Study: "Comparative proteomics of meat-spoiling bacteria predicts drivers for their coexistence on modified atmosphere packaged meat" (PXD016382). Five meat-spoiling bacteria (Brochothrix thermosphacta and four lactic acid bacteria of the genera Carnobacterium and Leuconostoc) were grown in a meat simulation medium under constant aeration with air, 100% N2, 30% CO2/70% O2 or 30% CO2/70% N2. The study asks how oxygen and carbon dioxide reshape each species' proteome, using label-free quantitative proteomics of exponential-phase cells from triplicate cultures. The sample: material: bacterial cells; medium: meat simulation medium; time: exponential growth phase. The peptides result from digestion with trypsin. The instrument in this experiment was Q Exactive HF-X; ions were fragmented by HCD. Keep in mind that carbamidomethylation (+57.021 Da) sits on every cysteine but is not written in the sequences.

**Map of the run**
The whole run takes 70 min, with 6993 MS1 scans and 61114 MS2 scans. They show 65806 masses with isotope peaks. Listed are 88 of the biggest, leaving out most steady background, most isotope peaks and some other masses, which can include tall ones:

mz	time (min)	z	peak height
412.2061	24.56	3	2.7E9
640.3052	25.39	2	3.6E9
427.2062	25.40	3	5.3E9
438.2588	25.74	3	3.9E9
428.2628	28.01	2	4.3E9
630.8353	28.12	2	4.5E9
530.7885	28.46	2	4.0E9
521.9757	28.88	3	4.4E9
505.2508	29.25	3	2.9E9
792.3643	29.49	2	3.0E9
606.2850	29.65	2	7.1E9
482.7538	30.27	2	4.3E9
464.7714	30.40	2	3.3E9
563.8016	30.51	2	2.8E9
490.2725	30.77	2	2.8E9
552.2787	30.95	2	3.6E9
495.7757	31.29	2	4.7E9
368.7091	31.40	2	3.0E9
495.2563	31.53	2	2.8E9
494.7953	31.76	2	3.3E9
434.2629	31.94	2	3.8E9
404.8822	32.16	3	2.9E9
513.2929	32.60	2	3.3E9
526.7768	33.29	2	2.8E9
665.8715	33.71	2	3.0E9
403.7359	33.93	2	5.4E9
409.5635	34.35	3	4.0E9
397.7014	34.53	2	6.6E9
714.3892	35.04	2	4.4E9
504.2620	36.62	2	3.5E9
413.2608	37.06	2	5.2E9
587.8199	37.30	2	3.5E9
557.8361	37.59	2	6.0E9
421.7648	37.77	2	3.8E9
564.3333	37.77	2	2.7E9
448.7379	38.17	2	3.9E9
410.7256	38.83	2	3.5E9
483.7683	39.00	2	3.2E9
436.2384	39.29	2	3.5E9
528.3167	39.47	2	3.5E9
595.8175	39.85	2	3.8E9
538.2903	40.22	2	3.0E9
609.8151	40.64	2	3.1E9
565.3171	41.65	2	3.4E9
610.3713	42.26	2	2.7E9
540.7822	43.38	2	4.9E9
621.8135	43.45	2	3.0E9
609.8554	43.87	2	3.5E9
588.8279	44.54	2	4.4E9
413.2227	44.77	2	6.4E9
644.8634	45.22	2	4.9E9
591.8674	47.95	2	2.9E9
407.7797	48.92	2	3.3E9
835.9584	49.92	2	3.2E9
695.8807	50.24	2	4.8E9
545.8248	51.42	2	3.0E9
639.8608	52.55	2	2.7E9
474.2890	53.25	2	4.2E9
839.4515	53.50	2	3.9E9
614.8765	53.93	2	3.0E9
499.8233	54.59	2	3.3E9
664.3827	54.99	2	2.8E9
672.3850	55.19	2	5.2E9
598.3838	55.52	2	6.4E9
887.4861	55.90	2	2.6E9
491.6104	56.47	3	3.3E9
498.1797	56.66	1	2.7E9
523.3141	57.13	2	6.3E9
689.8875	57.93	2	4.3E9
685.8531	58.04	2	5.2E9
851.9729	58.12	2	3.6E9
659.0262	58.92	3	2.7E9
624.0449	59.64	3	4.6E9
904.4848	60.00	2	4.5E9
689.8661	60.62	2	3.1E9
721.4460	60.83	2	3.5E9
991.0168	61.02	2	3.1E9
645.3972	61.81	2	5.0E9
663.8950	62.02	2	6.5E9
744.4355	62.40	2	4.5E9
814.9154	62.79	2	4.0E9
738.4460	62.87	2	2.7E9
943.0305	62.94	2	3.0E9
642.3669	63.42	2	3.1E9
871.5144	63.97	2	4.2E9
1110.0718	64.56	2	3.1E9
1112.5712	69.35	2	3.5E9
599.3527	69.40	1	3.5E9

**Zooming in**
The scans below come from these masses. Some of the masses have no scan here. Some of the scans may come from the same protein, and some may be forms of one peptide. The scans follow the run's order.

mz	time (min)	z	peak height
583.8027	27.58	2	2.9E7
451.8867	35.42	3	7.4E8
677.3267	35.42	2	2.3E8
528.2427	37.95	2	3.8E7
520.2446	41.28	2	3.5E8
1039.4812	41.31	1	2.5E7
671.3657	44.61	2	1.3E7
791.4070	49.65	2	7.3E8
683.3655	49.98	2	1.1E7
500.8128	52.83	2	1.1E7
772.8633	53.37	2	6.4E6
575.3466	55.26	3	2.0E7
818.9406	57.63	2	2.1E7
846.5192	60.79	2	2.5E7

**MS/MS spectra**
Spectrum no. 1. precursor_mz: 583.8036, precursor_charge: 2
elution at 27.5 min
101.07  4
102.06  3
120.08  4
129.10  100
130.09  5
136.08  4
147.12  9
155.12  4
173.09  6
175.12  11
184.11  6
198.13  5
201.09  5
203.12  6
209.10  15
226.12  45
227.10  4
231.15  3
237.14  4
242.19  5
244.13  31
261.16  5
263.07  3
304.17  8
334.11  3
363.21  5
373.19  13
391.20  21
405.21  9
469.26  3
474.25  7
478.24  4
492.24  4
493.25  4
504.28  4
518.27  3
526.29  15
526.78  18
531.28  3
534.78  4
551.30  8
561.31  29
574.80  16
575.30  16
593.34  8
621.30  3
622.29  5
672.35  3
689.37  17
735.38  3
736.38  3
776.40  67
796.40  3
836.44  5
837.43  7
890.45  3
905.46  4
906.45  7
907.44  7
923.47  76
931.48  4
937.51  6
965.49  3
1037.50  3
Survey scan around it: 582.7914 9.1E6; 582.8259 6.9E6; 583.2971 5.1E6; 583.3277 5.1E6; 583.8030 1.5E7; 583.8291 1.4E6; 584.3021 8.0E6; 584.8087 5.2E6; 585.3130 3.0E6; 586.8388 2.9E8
Candidate peptides:
1. DKFSQGVTER (confident)
Source protein: Methylenetetrahydrofolate--tRNA-(uracil-5-)-methyltransferase TrmFO (trmFO, A0A7Z8CXJ0)
Peaks accounted for:
ion	m/z
y(1)	175.12
y(2)	304.17
y(3)	405.21
y(4)	504.28
y(5)	561.31
y(6)	689.37
y(7)	776.40
y(8)	923.47
y(9)^2	526.29
b(2)	244.13
b(3)	391.20
y(6)-NH3	672.35
y(8)-H2O	905.46
y(8)-NH3	906.45
b(2)-H2O	226.12
b(2)-NH3	227.10
b(3)-H2O	373.19
a(3)	363.21
precursor-H2O^2	574.80
Imm-Q	101.07
Imm-E	102.06
Imm-F	120.08
precursor-H2O^2 iso1	575.30

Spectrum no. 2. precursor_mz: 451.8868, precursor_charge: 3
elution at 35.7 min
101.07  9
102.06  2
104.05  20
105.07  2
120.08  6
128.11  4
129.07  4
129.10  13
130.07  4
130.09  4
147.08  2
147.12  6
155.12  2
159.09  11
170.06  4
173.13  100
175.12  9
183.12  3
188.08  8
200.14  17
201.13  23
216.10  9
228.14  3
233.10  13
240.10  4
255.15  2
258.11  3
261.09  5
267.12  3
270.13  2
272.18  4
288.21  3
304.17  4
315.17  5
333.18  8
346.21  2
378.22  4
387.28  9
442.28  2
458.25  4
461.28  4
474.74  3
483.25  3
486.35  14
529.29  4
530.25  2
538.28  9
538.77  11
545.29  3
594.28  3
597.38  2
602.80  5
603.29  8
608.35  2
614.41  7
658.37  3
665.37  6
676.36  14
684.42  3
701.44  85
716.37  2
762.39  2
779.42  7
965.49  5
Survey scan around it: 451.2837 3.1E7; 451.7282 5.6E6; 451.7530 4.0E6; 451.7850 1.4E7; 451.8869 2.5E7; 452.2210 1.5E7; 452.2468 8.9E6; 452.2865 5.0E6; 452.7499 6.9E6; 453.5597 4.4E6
Candidate peptides:
1. MEQWNGFKGEK (confident)
Source protein: Formate acetyltransferase (pflB, A0A2R8A076)
Peaks accounted for:
ion	m/z
y(1)	147.12
y(3)	333.18
y(4)	461.28
y(5)	608.35
y(6)	665.37
y(7)	779.42
y(8)	965.49
y(8)^2	483.25
b(2)	261.09
y(1)-H2O	129.10
y(1)-NH3	130.09
y(3)-H2O	315.17
y(7)-NH3	762.39
y(8)-NH3^2	474.74
y(9)-H2O^2	538.28
y(9)-NH3^2	538.77
y(10)-H2O^2	602.80
y(10)-NH3^2	603.29
a(2)	233.10
Imm-Q	101.07
Imm-E	102.06
Imm-M	104.05
Imm-F	120.08
Imm-W	159.09
Probable second peptide in the scan: TVSQVVLR/2 at m/z 451.28, with y(1) 175.12, b(2) 201.13, y(2) 288.21, y(3) 387.28, y(4) 486.35, y(5) 614.41, y(6) 701.44

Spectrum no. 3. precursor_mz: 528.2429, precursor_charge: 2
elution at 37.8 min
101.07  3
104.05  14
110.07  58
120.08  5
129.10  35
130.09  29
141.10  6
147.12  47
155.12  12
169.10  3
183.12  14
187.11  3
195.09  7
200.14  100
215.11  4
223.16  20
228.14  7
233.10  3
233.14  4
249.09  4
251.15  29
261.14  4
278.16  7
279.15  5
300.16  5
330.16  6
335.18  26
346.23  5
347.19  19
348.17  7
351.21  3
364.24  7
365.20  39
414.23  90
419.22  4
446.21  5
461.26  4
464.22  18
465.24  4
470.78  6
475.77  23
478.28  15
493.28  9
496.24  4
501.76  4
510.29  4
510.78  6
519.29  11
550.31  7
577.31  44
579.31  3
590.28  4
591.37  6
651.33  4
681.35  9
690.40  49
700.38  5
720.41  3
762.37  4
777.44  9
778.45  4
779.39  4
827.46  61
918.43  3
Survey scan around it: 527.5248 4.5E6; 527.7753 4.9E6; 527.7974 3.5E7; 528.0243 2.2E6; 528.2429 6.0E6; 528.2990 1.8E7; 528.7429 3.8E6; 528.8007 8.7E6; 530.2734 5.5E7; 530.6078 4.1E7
Candidate peptides:
1. M[+15.9949]EQWNGFK (fairly confident)
Source protein: Formate acetyltransferase (pflB, A0A2R8A076)
Peaks accounted for:
ion	m/z
y(1)	147.12
y(3)	351.21
y(4)	465.24
y(5)	651.33
y(6)	779.39
y(1)-H2O	129.10
y(1)-NH3	130.09
y(6)-NH3	762.37
y(7)-NH3^2	446.21
a(2)	249.09
precursor-CH4SO^2	496.24
Imm-Q	101.07
Imm-M	104.05
Imm-F	120.08
Probable second peptide in the scan: NIHIIEGMK/2 at m/z 527.80, with b(2) 228.14, y(2) 278.16, y(3) 335.18, b(3) 365.20, y(4) 464.22, b(4) 478.28, y(5) 577.31, b(5) 591.37, y(6) 690.40, b(6) 720.41, b(7) 777.44, y(7) 827.46

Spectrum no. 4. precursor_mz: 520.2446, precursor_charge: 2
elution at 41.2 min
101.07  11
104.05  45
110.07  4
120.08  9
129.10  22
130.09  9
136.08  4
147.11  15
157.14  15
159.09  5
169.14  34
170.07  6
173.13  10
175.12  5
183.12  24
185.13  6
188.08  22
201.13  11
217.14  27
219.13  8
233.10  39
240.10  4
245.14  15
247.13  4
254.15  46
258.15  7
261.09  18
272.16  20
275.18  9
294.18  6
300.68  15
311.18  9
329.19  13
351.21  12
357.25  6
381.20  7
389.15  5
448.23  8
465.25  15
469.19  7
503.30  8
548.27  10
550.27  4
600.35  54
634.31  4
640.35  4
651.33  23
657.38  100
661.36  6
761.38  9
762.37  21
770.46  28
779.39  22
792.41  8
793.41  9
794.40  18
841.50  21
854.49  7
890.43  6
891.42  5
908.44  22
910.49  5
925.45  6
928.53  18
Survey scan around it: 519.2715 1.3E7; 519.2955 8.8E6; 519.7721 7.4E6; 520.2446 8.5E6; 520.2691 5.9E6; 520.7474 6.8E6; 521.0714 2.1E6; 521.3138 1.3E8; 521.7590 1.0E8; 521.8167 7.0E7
Compared with scan 3, this peptide measures about 16.00 Da lighter. Shared peaks include scan 3's y(1), y(3), y(5) and y(6).
Candidate peptides:
1. MEQWNGFK (confident)
Source protein: Formate acetyltransferase (pflB, A0A2R8A076)
Peaks accounted for:
ion	m/z
y(1)	147.11
y(2)	294.18
y(3)	351.21
y(4)	465.25
y(5)	651.33
y(6)	779.39
y(7)	908.44
b(2)	261.09
b(3)	389.15
y(1)-H2O	129.10
y(1)-NH3	130.09
y(4)-NH3	448.23
y(5)-NH3	634.31
y(6)-NH3	762.37
y(7)-H2O	890.43
y(7)-NH3	891.42
a(2)	233.10
Imm-Q	101.07
Imm-M	104.05
Imm-F	120.08
Imm-W	159.09

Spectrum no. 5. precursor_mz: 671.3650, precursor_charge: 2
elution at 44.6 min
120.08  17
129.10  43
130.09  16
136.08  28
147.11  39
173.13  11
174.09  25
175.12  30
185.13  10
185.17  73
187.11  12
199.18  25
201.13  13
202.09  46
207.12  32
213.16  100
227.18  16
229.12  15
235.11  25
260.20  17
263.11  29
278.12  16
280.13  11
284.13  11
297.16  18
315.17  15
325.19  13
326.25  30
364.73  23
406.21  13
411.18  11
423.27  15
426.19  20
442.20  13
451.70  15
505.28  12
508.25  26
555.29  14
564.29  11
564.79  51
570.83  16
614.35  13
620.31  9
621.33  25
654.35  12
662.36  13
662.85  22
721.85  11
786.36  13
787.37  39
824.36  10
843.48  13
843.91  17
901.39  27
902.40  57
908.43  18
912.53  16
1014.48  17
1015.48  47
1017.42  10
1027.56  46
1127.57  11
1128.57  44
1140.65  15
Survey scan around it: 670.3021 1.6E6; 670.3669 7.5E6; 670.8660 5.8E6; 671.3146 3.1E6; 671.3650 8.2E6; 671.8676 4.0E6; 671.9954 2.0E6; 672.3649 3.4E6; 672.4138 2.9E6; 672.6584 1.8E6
Candidate peptides:
1. NSIDFDKVYLK (confident)
Source protein: Methylenetetrahydrofolate--tRNA-(uracil-5-)-methyltransferase TrmFO (trmFO, A0A7Z8CXJ0)
Peaks accounted for:
ion	m/z
y(1)	147.11
y(2)	260.20
y(3)	423.27
y(7)	912.53
y(8)	1027.56
y(9)	1140.65
y(9)^2	570.83
b(2)	202.09
b(3)	315.17
y(1)-H2O	129.10
y(1)-NH3	130.09
y(8)-H2O^2	505.28
b(3)-H2O	297.16
a(2)	174.09
precursor-H2O^2	662.36
precursor-NH3^2	662.85
Imm-F	120.08
Imm-Y	136.08
Probable second peptide in the scan: VLLIDDHEMVR/2 at m/z 670.36, with y(1) 175.12, b(2) 213.16, b(3) 326.25, y(6) 786.36, y(7) 901.39, y(8) 1014.48, y(9) 1127.57

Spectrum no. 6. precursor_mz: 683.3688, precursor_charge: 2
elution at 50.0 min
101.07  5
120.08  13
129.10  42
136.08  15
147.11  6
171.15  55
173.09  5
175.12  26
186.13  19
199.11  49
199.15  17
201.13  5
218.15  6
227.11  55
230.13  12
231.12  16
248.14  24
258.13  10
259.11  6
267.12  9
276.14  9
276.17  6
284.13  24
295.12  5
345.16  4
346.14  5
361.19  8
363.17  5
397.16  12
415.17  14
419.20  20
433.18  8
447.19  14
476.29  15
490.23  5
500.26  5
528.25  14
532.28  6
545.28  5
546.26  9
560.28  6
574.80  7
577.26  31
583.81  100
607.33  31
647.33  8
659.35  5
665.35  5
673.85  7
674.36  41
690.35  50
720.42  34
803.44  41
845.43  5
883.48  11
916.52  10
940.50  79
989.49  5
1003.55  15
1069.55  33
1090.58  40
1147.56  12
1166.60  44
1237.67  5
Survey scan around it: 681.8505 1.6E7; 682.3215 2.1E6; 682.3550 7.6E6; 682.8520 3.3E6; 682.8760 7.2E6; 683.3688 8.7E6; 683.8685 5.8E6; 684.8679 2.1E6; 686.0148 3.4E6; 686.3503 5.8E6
Candidate peptides:
1. QFSSLIISEADR (fairly confident)
Source protein: Methylenetetrahydrofolate--tRNA-(uracil-5-)-methyltransferase TrmFO (trmFO, A0A7Z8CXJ0)
Peaks accounted for:
ion	m/z
y(1)	175.12
y(3)	361.19
y(4)	490.23
y(5)	577.26
y(6)	690.35
y(7)	803.44
y(8)	916.52
y(9)	1003.55
y(10)	1090.58
y(11)	1237.67
b(2)	276.14
b(3)	363.17
b(2)-H2O	258.13
b(2)-NH3	259.11
b(3)-H2O	345.16
b(3)-NH3	346.14
b(4)-NH3	433.18
b(5)-H2O	545.28
b(5)-NH3	546.26
b(6)-NH3	659.35
a(1)	101.07
a(2)	248.14
precursor-H2O^2	674.36
Imm-F	120.08
Probable second peptide in the scan: VVPEGYLMTVTR/2 at m/z 682.88, with b(2) 199.15, y(2) 276.17, y(4) 476.29, y(5) 607.33, y(6) 720.42, y(7) 883.48, y(8) 940.50, y(9) 1069.55, y(10) 1166.60

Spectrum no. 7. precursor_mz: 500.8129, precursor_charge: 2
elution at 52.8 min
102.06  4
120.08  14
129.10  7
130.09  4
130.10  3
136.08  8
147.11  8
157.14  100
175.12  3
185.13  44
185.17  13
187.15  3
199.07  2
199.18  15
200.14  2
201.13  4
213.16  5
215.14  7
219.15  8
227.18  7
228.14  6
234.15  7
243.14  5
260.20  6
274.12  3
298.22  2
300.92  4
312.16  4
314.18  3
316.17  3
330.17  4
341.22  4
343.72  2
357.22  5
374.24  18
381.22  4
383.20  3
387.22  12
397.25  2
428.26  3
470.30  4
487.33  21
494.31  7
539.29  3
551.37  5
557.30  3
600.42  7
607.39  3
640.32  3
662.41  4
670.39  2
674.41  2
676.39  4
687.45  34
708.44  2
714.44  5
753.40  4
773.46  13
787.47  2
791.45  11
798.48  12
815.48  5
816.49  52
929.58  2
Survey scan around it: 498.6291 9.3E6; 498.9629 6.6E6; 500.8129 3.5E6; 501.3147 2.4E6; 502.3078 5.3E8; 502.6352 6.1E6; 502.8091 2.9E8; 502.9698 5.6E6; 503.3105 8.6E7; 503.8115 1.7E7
Candidate peptides:
1. ALESILNLK (confident)
Source protein: Methylenetetrahydrofolate--tRNA-(uracil-5-)-methyltransferase TrmFO (trmFO, A0A7Z8CXJ0)
Peaks accounted for:
ion	m/z
y(1)	147.11
y(2)	260.20
y(3)	374.24
y(4)	487.33
y(5)	600.42
y(6)	687.45
y(7)	816.49
y(8)	929.58
b(2)	185.13
b(3)	314.18
y(1)-H2O	129.10
y(1)-NH3	130.09
y(3)-NH3	357.22
y(4)-NH3	470.30
y(7)-H2O	798.48
b(4)-H2O	383.20
a(2)	157.14
int(IL-CO)	199.18
int(LN-CO)	200.14
int(SI)	201.13
int(LE-CO)	215.14
int(IL)	227.18
int(LN)	228.14
int(LE)	243.14
int(LES-H2O)	312.16
int(LES)	330.17
int(ILN)	341.22
int(SILN)	428.26
Imm-E	102.06

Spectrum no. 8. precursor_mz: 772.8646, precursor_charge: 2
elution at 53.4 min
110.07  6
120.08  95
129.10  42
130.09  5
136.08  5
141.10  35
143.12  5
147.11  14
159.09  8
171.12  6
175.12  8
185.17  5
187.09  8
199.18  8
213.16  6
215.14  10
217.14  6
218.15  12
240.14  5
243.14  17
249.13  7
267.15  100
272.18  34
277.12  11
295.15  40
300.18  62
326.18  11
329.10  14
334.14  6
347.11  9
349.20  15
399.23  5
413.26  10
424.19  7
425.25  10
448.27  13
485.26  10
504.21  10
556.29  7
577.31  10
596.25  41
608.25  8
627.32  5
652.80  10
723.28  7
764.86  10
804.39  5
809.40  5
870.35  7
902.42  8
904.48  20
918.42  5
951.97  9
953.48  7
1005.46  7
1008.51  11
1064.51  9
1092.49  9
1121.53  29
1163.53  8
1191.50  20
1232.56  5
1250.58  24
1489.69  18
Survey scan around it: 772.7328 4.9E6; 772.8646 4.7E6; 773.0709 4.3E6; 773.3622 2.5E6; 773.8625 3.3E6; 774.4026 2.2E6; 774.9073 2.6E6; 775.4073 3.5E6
Candidate peptides:
1. FFEGCMPVEVMAK (confident)
Source protein: Methylenetetrahydrofolate--tRNA-(uracil-5-)-methyltransferase TrmFO (trmFO, A0A7Z8CXJ0)
Peaks accounted for:
ion	m/z
y(1)	147.11
y(2)	218.15
y(3)	349.20
y(4)	448.27
y(5)	577.31
y(8)	904.48
y(9)	1064.51
y(10)	1121.53
y(11)	1250.58
b(2)	295.15
b(3)	424.19
y(1)-H2O	129.10
y(1)-NH3	130.09
y(11)-H2O	1232.56
a(2)	267.15
int(FE-CO)	249.13
int(FE)	277.12
int(PVE)	326.18
int(EGC-H2O)	329.10
int(FEG)	334.14
int(EGC)	347.11
int(PVEV)	425.25
int(PVEVM)	556.29
int(PVEVMA)	627.32
Imm-F	120.08

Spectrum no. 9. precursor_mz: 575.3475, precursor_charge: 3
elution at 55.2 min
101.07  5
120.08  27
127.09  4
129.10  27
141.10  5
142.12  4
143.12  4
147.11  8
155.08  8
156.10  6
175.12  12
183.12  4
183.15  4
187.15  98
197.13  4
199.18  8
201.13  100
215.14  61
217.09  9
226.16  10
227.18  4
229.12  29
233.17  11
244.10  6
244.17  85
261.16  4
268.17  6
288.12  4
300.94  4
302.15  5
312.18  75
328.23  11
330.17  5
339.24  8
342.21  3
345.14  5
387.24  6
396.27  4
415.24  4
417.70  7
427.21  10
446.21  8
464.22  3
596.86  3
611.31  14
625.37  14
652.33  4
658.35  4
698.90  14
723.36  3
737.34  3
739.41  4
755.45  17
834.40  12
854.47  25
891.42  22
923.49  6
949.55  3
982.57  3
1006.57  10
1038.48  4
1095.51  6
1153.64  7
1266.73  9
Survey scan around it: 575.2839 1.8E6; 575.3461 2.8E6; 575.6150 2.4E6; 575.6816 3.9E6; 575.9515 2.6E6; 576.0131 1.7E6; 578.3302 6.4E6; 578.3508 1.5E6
Candidate peptides:
1. TLLFGPLKPVGLEDPK (confident)
Source protein: Methylenetetrahydrofolate--tRNA-(uracil-5-)-methyltransferase TrmFO (trmFO, A0A7Z8CXJ0)
Peaks accounted for:
ion	m/z
y(1)	147.11
y(2)	244.17
y(6)	658.35
y(8)	854.47
y(9)	982.57
y(11)^2	596.86
y(12)^2	625.37
y(13)^2	698.90
y(14)^2	755.45
b(2)	215.14
b(3)	328.23
y(1)-H2O	129.10
y(2)-H2O	226.16
y(7)-H2O	739.41
b(2)-H2O	197.13
a(2)	187.15
int(GP-CO)	127.09
int(GP)	155.08
int(LL-CO)	199.18
int(LL)	227.18
int(LF-CO)	233.17
int(LF)	261.16
int(GPL)	268.17
int(FGP)	302.15
int(PLK)	339.24
int(GPLK)	396.27
int(LFGP)	415.24
int(PVGLED)	611.31
Imm-F	120.08

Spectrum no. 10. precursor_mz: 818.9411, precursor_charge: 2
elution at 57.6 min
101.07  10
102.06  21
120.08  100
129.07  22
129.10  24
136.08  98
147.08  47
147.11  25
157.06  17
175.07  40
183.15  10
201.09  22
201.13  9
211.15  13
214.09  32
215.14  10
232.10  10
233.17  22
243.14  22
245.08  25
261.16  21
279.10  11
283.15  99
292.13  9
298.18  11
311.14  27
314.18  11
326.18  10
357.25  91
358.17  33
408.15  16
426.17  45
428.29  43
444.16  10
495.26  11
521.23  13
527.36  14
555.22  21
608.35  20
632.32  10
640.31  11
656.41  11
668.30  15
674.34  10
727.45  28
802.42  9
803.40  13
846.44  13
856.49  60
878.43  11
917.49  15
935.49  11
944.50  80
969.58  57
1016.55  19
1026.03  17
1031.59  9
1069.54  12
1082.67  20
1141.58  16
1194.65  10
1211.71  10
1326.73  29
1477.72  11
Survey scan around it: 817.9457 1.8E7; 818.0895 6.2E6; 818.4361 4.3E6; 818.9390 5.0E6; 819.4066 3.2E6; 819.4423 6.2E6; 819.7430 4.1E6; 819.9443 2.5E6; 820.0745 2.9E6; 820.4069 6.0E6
Candidate peptides:
1. FYDELIEAEVAPLK (confident)
Source protein: Methylenetetrahydrofolate--tRNA-(uracil-5-)-methyltransferase TrmFO (trmFO, A0A7Z8CXJ0)
Peaks accounted for:
ion	m/z
y(1)	147.11
y(3)	357.25
y(4)	428.29
y(5)	527.36
y(6)	656.41
y(7)	727.45
y(8)	856.49
y(9)	969.58
y(10)	1082.67
y(11)	1211.71
y(12)	1326.73
b(2)	311.14
b(3)	426.17
b(4)	555.22
b(5)	668.30
y(1)-H2O	129.10
a(2)	283.15
a(5)	640.31
int(PL-CO)	183.15
int(EA)	201.09
int(PL)	211.15
int(EL-CO)	215.14
int(EL)	243.14
int(DE)	245.08
int(YD)	279.10
int(IEA)	314.18
int(DEL)	358.17
int(YDE)	408.15
int(YDEL)	521.23
Imm-E	102.06
Imm-F	120.08
Imm-Y	136.08

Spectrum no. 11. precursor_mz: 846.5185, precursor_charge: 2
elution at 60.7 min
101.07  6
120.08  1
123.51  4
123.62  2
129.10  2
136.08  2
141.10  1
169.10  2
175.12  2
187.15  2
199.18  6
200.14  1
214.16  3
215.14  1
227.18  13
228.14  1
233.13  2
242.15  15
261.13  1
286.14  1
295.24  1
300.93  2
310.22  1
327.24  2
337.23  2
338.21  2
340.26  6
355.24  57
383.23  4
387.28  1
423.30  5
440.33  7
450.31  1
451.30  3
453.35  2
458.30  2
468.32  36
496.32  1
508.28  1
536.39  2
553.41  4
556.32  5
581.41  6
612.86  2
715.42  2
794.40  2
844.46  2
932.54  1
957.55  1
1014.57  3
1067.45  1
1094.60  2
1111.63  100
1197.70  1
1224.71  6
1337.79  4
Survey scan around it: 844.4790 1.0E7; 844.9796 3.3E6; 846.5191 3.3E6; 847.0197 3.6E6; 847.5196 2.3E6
Candidate peptides:
1. ILQLIPGLEQAEIVR (confident)
Source protein: Methylenetetrahydrofolate--tRNA-(uracil-5-)-methyltransferase TrmFO (trmFO, A0A7Z8CXJ0)
Peaks accounted for:
ion	m/z
y(1)	175.12
y(3)	387.28
y(6)	715.42
y(7)	844.46
y(8)	957.55
y(9)	1014.57
y(10)	1111.63
y(10)^2	556.32
y(11)	1224.71
y(11)^2	612.86
y(12)	1337.79
b(2)	227.18
b(3)	355.24
b(4)	468.32
b(5)	581.41
y(10)-NH3	1094.60
b(3)-H2O	337.23
b(3)-NH3	338.21
b(4)-H2O	450.31
b(4)-NH3	451.30
a(2)	199.18
a(3)	327.24
a(4)	440.33
a(5)	553.41
int(LQ-CO)	214.16
int(LQ)	242.15
Imm-Q	101.07

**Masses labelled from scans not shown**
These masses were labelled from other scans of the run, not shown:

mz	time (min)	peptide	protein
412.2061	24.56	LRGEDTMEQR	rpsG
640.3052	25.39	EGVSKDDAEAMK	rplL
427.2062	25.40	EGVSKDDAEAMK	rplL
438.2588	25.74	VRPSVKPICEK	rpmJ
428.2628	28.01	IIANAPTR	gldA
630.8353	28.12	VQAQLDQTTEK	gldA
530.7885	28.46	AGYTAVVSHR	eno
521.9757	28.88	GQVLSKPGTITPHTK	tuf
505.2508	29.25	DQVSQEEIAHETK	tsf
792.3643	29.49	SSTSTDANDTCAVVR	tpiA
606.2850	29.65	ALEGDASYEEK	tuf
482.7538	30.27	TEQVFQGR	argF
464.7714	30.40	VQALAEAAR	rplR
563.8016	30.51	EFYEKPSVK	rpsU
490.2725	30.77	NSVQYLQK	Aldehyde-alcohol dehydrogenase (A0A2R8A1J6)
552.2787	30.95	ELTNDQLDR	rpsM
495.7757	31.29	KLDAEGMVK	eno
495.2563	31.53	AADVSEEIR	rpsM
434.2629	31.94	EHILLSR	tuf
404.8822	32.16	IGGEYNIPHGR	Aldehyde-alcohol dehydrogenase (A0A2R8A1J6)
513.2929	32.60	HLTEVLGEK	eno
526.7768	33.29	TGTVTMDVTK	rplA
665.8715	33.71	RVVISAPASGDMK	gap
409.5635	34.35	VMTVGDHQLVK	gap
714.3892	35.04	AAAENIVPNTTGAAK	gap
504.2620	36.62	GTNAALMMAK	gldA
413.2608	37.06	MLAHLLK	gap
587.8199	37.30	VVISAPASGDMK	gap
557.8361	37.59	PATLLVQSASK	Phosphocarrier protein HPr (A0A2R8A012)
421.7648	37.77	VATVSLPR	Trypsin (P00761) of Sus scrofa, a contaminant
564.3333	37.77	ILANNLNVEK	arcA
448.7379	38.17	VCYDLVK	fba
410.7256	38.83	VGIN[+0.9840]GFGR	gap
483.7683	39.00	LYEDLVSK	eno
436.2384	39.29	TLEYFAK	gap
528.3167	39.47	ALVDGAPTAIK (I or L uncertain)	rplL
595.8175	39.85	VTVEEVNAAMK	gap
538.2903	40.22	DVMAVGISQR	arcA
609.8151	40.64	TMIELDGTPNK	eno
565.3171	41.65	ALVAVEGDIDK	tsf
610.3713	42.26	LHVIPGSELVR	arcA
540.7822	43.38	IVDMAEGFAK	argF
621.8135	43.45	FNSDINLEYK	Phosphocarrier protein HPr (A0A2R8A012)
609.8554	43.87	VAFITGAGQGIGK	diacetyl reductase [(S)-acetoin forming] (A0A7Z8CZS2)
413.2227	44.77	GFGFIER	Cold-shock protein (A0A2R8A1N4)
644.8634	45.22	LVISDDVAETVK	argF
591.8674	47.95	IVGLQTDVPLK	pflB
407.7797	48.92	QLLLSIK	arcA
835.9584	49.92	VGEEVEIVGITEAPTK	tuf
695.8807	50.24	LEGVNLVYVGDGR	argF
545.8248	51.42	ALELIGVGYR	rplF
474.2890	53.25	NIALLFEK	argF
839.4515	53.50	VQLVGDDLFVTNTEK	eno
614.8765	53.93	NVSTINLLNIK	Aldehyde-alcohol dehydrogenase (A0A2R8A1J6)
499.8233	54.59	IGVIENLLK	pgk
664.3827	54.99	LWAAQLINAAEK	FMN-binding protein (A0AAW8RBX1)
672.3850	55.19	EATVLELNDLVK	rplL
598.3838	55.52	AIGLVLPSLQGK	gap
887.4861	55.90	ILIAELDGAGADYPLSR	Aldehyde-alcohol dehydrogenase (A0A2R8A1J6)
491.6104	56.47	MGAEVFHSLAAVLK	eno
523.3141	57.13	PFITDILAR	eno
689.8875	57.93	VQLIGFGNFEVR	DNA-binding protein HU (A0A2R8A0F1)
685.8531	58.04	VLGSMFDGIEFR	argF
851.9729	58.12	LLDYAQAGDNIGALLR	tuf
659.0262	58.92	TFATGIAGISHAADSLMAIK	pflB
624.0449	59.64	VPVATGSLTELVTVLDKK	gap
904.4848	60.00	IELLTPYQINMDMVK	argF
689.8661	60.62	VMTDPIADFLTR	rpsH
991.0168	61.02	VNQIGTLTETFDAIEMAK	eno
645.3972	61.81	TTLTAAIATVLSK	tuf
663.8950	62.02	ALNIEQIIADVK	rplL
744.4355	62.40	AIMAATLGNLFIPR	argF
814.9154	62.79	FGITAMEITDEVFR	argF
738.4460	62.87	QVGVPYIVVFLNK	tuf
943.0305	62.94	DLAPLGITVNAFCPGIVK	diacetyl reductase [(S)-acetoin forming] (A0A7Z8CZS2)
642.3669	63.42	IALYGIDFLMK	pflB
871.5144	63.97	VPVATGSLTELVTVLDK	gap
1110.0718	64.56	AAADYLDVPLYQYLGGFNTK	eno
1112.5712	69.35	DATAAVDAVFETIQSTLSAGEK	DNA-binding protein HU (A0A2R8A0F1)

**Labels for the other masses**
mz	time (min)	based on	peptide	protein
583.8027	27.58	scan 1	DKFSQGVTER	trmFO
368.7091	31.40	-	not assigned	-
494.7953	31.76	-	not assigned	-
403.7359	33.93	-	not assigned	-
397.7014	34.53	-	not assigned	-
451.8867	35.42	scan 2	MEQWNGFKGEK	pflB
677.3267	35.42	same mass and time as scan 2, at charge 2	MEQWNGFKGEK	pflB
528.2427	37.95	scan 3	M[+15.9949]EQWNGFK	pflB
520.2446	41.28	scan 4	MEQWNGFK	pflB
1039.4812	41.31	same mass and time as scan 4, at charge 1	MEQWNGFK	pflB
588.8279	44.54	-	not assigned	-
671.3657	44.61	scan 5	NSIDFDKVYLK	trmFO
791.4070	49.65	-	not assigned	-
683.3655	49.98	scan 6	QFSSLIISEADR	trmFO
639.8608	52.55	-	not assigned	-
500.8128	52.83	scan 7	ALESILNLK	trmFO
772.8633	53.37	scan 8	FFEGCMPVEVMAK	trmFO
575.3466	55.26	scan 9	TLLFGPLKPVGLEDPK	trmFO
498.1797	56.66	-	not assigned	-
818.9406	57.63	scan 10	FYDELIEAEVAPLK	trmFO
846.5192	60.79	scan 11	ILQLIPGLEQAEIVR	trmFO
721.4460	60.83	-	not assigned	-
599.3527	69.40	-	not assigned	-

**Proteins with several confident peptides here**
- Scans 1, 5, 6, 7, 8, 9, 10 and 11: 8 peptides of Methylenetetrahydrofolate--tRNA-(uracil-5-)-methyltransferase TrmFO (trmFO, A0A7Z8CXJ0). These scans cover residues 76-87, 101-110, 170-180, 203-216, 223-235, 240-255, 293-307 and 425-433 of its 440 residues.
- Scans 2, 3 and 4: 2 peptides of Formate acetyltransferase (pflB, A0A2R8A076). These scans cover residues 1-11 of its 748 residues.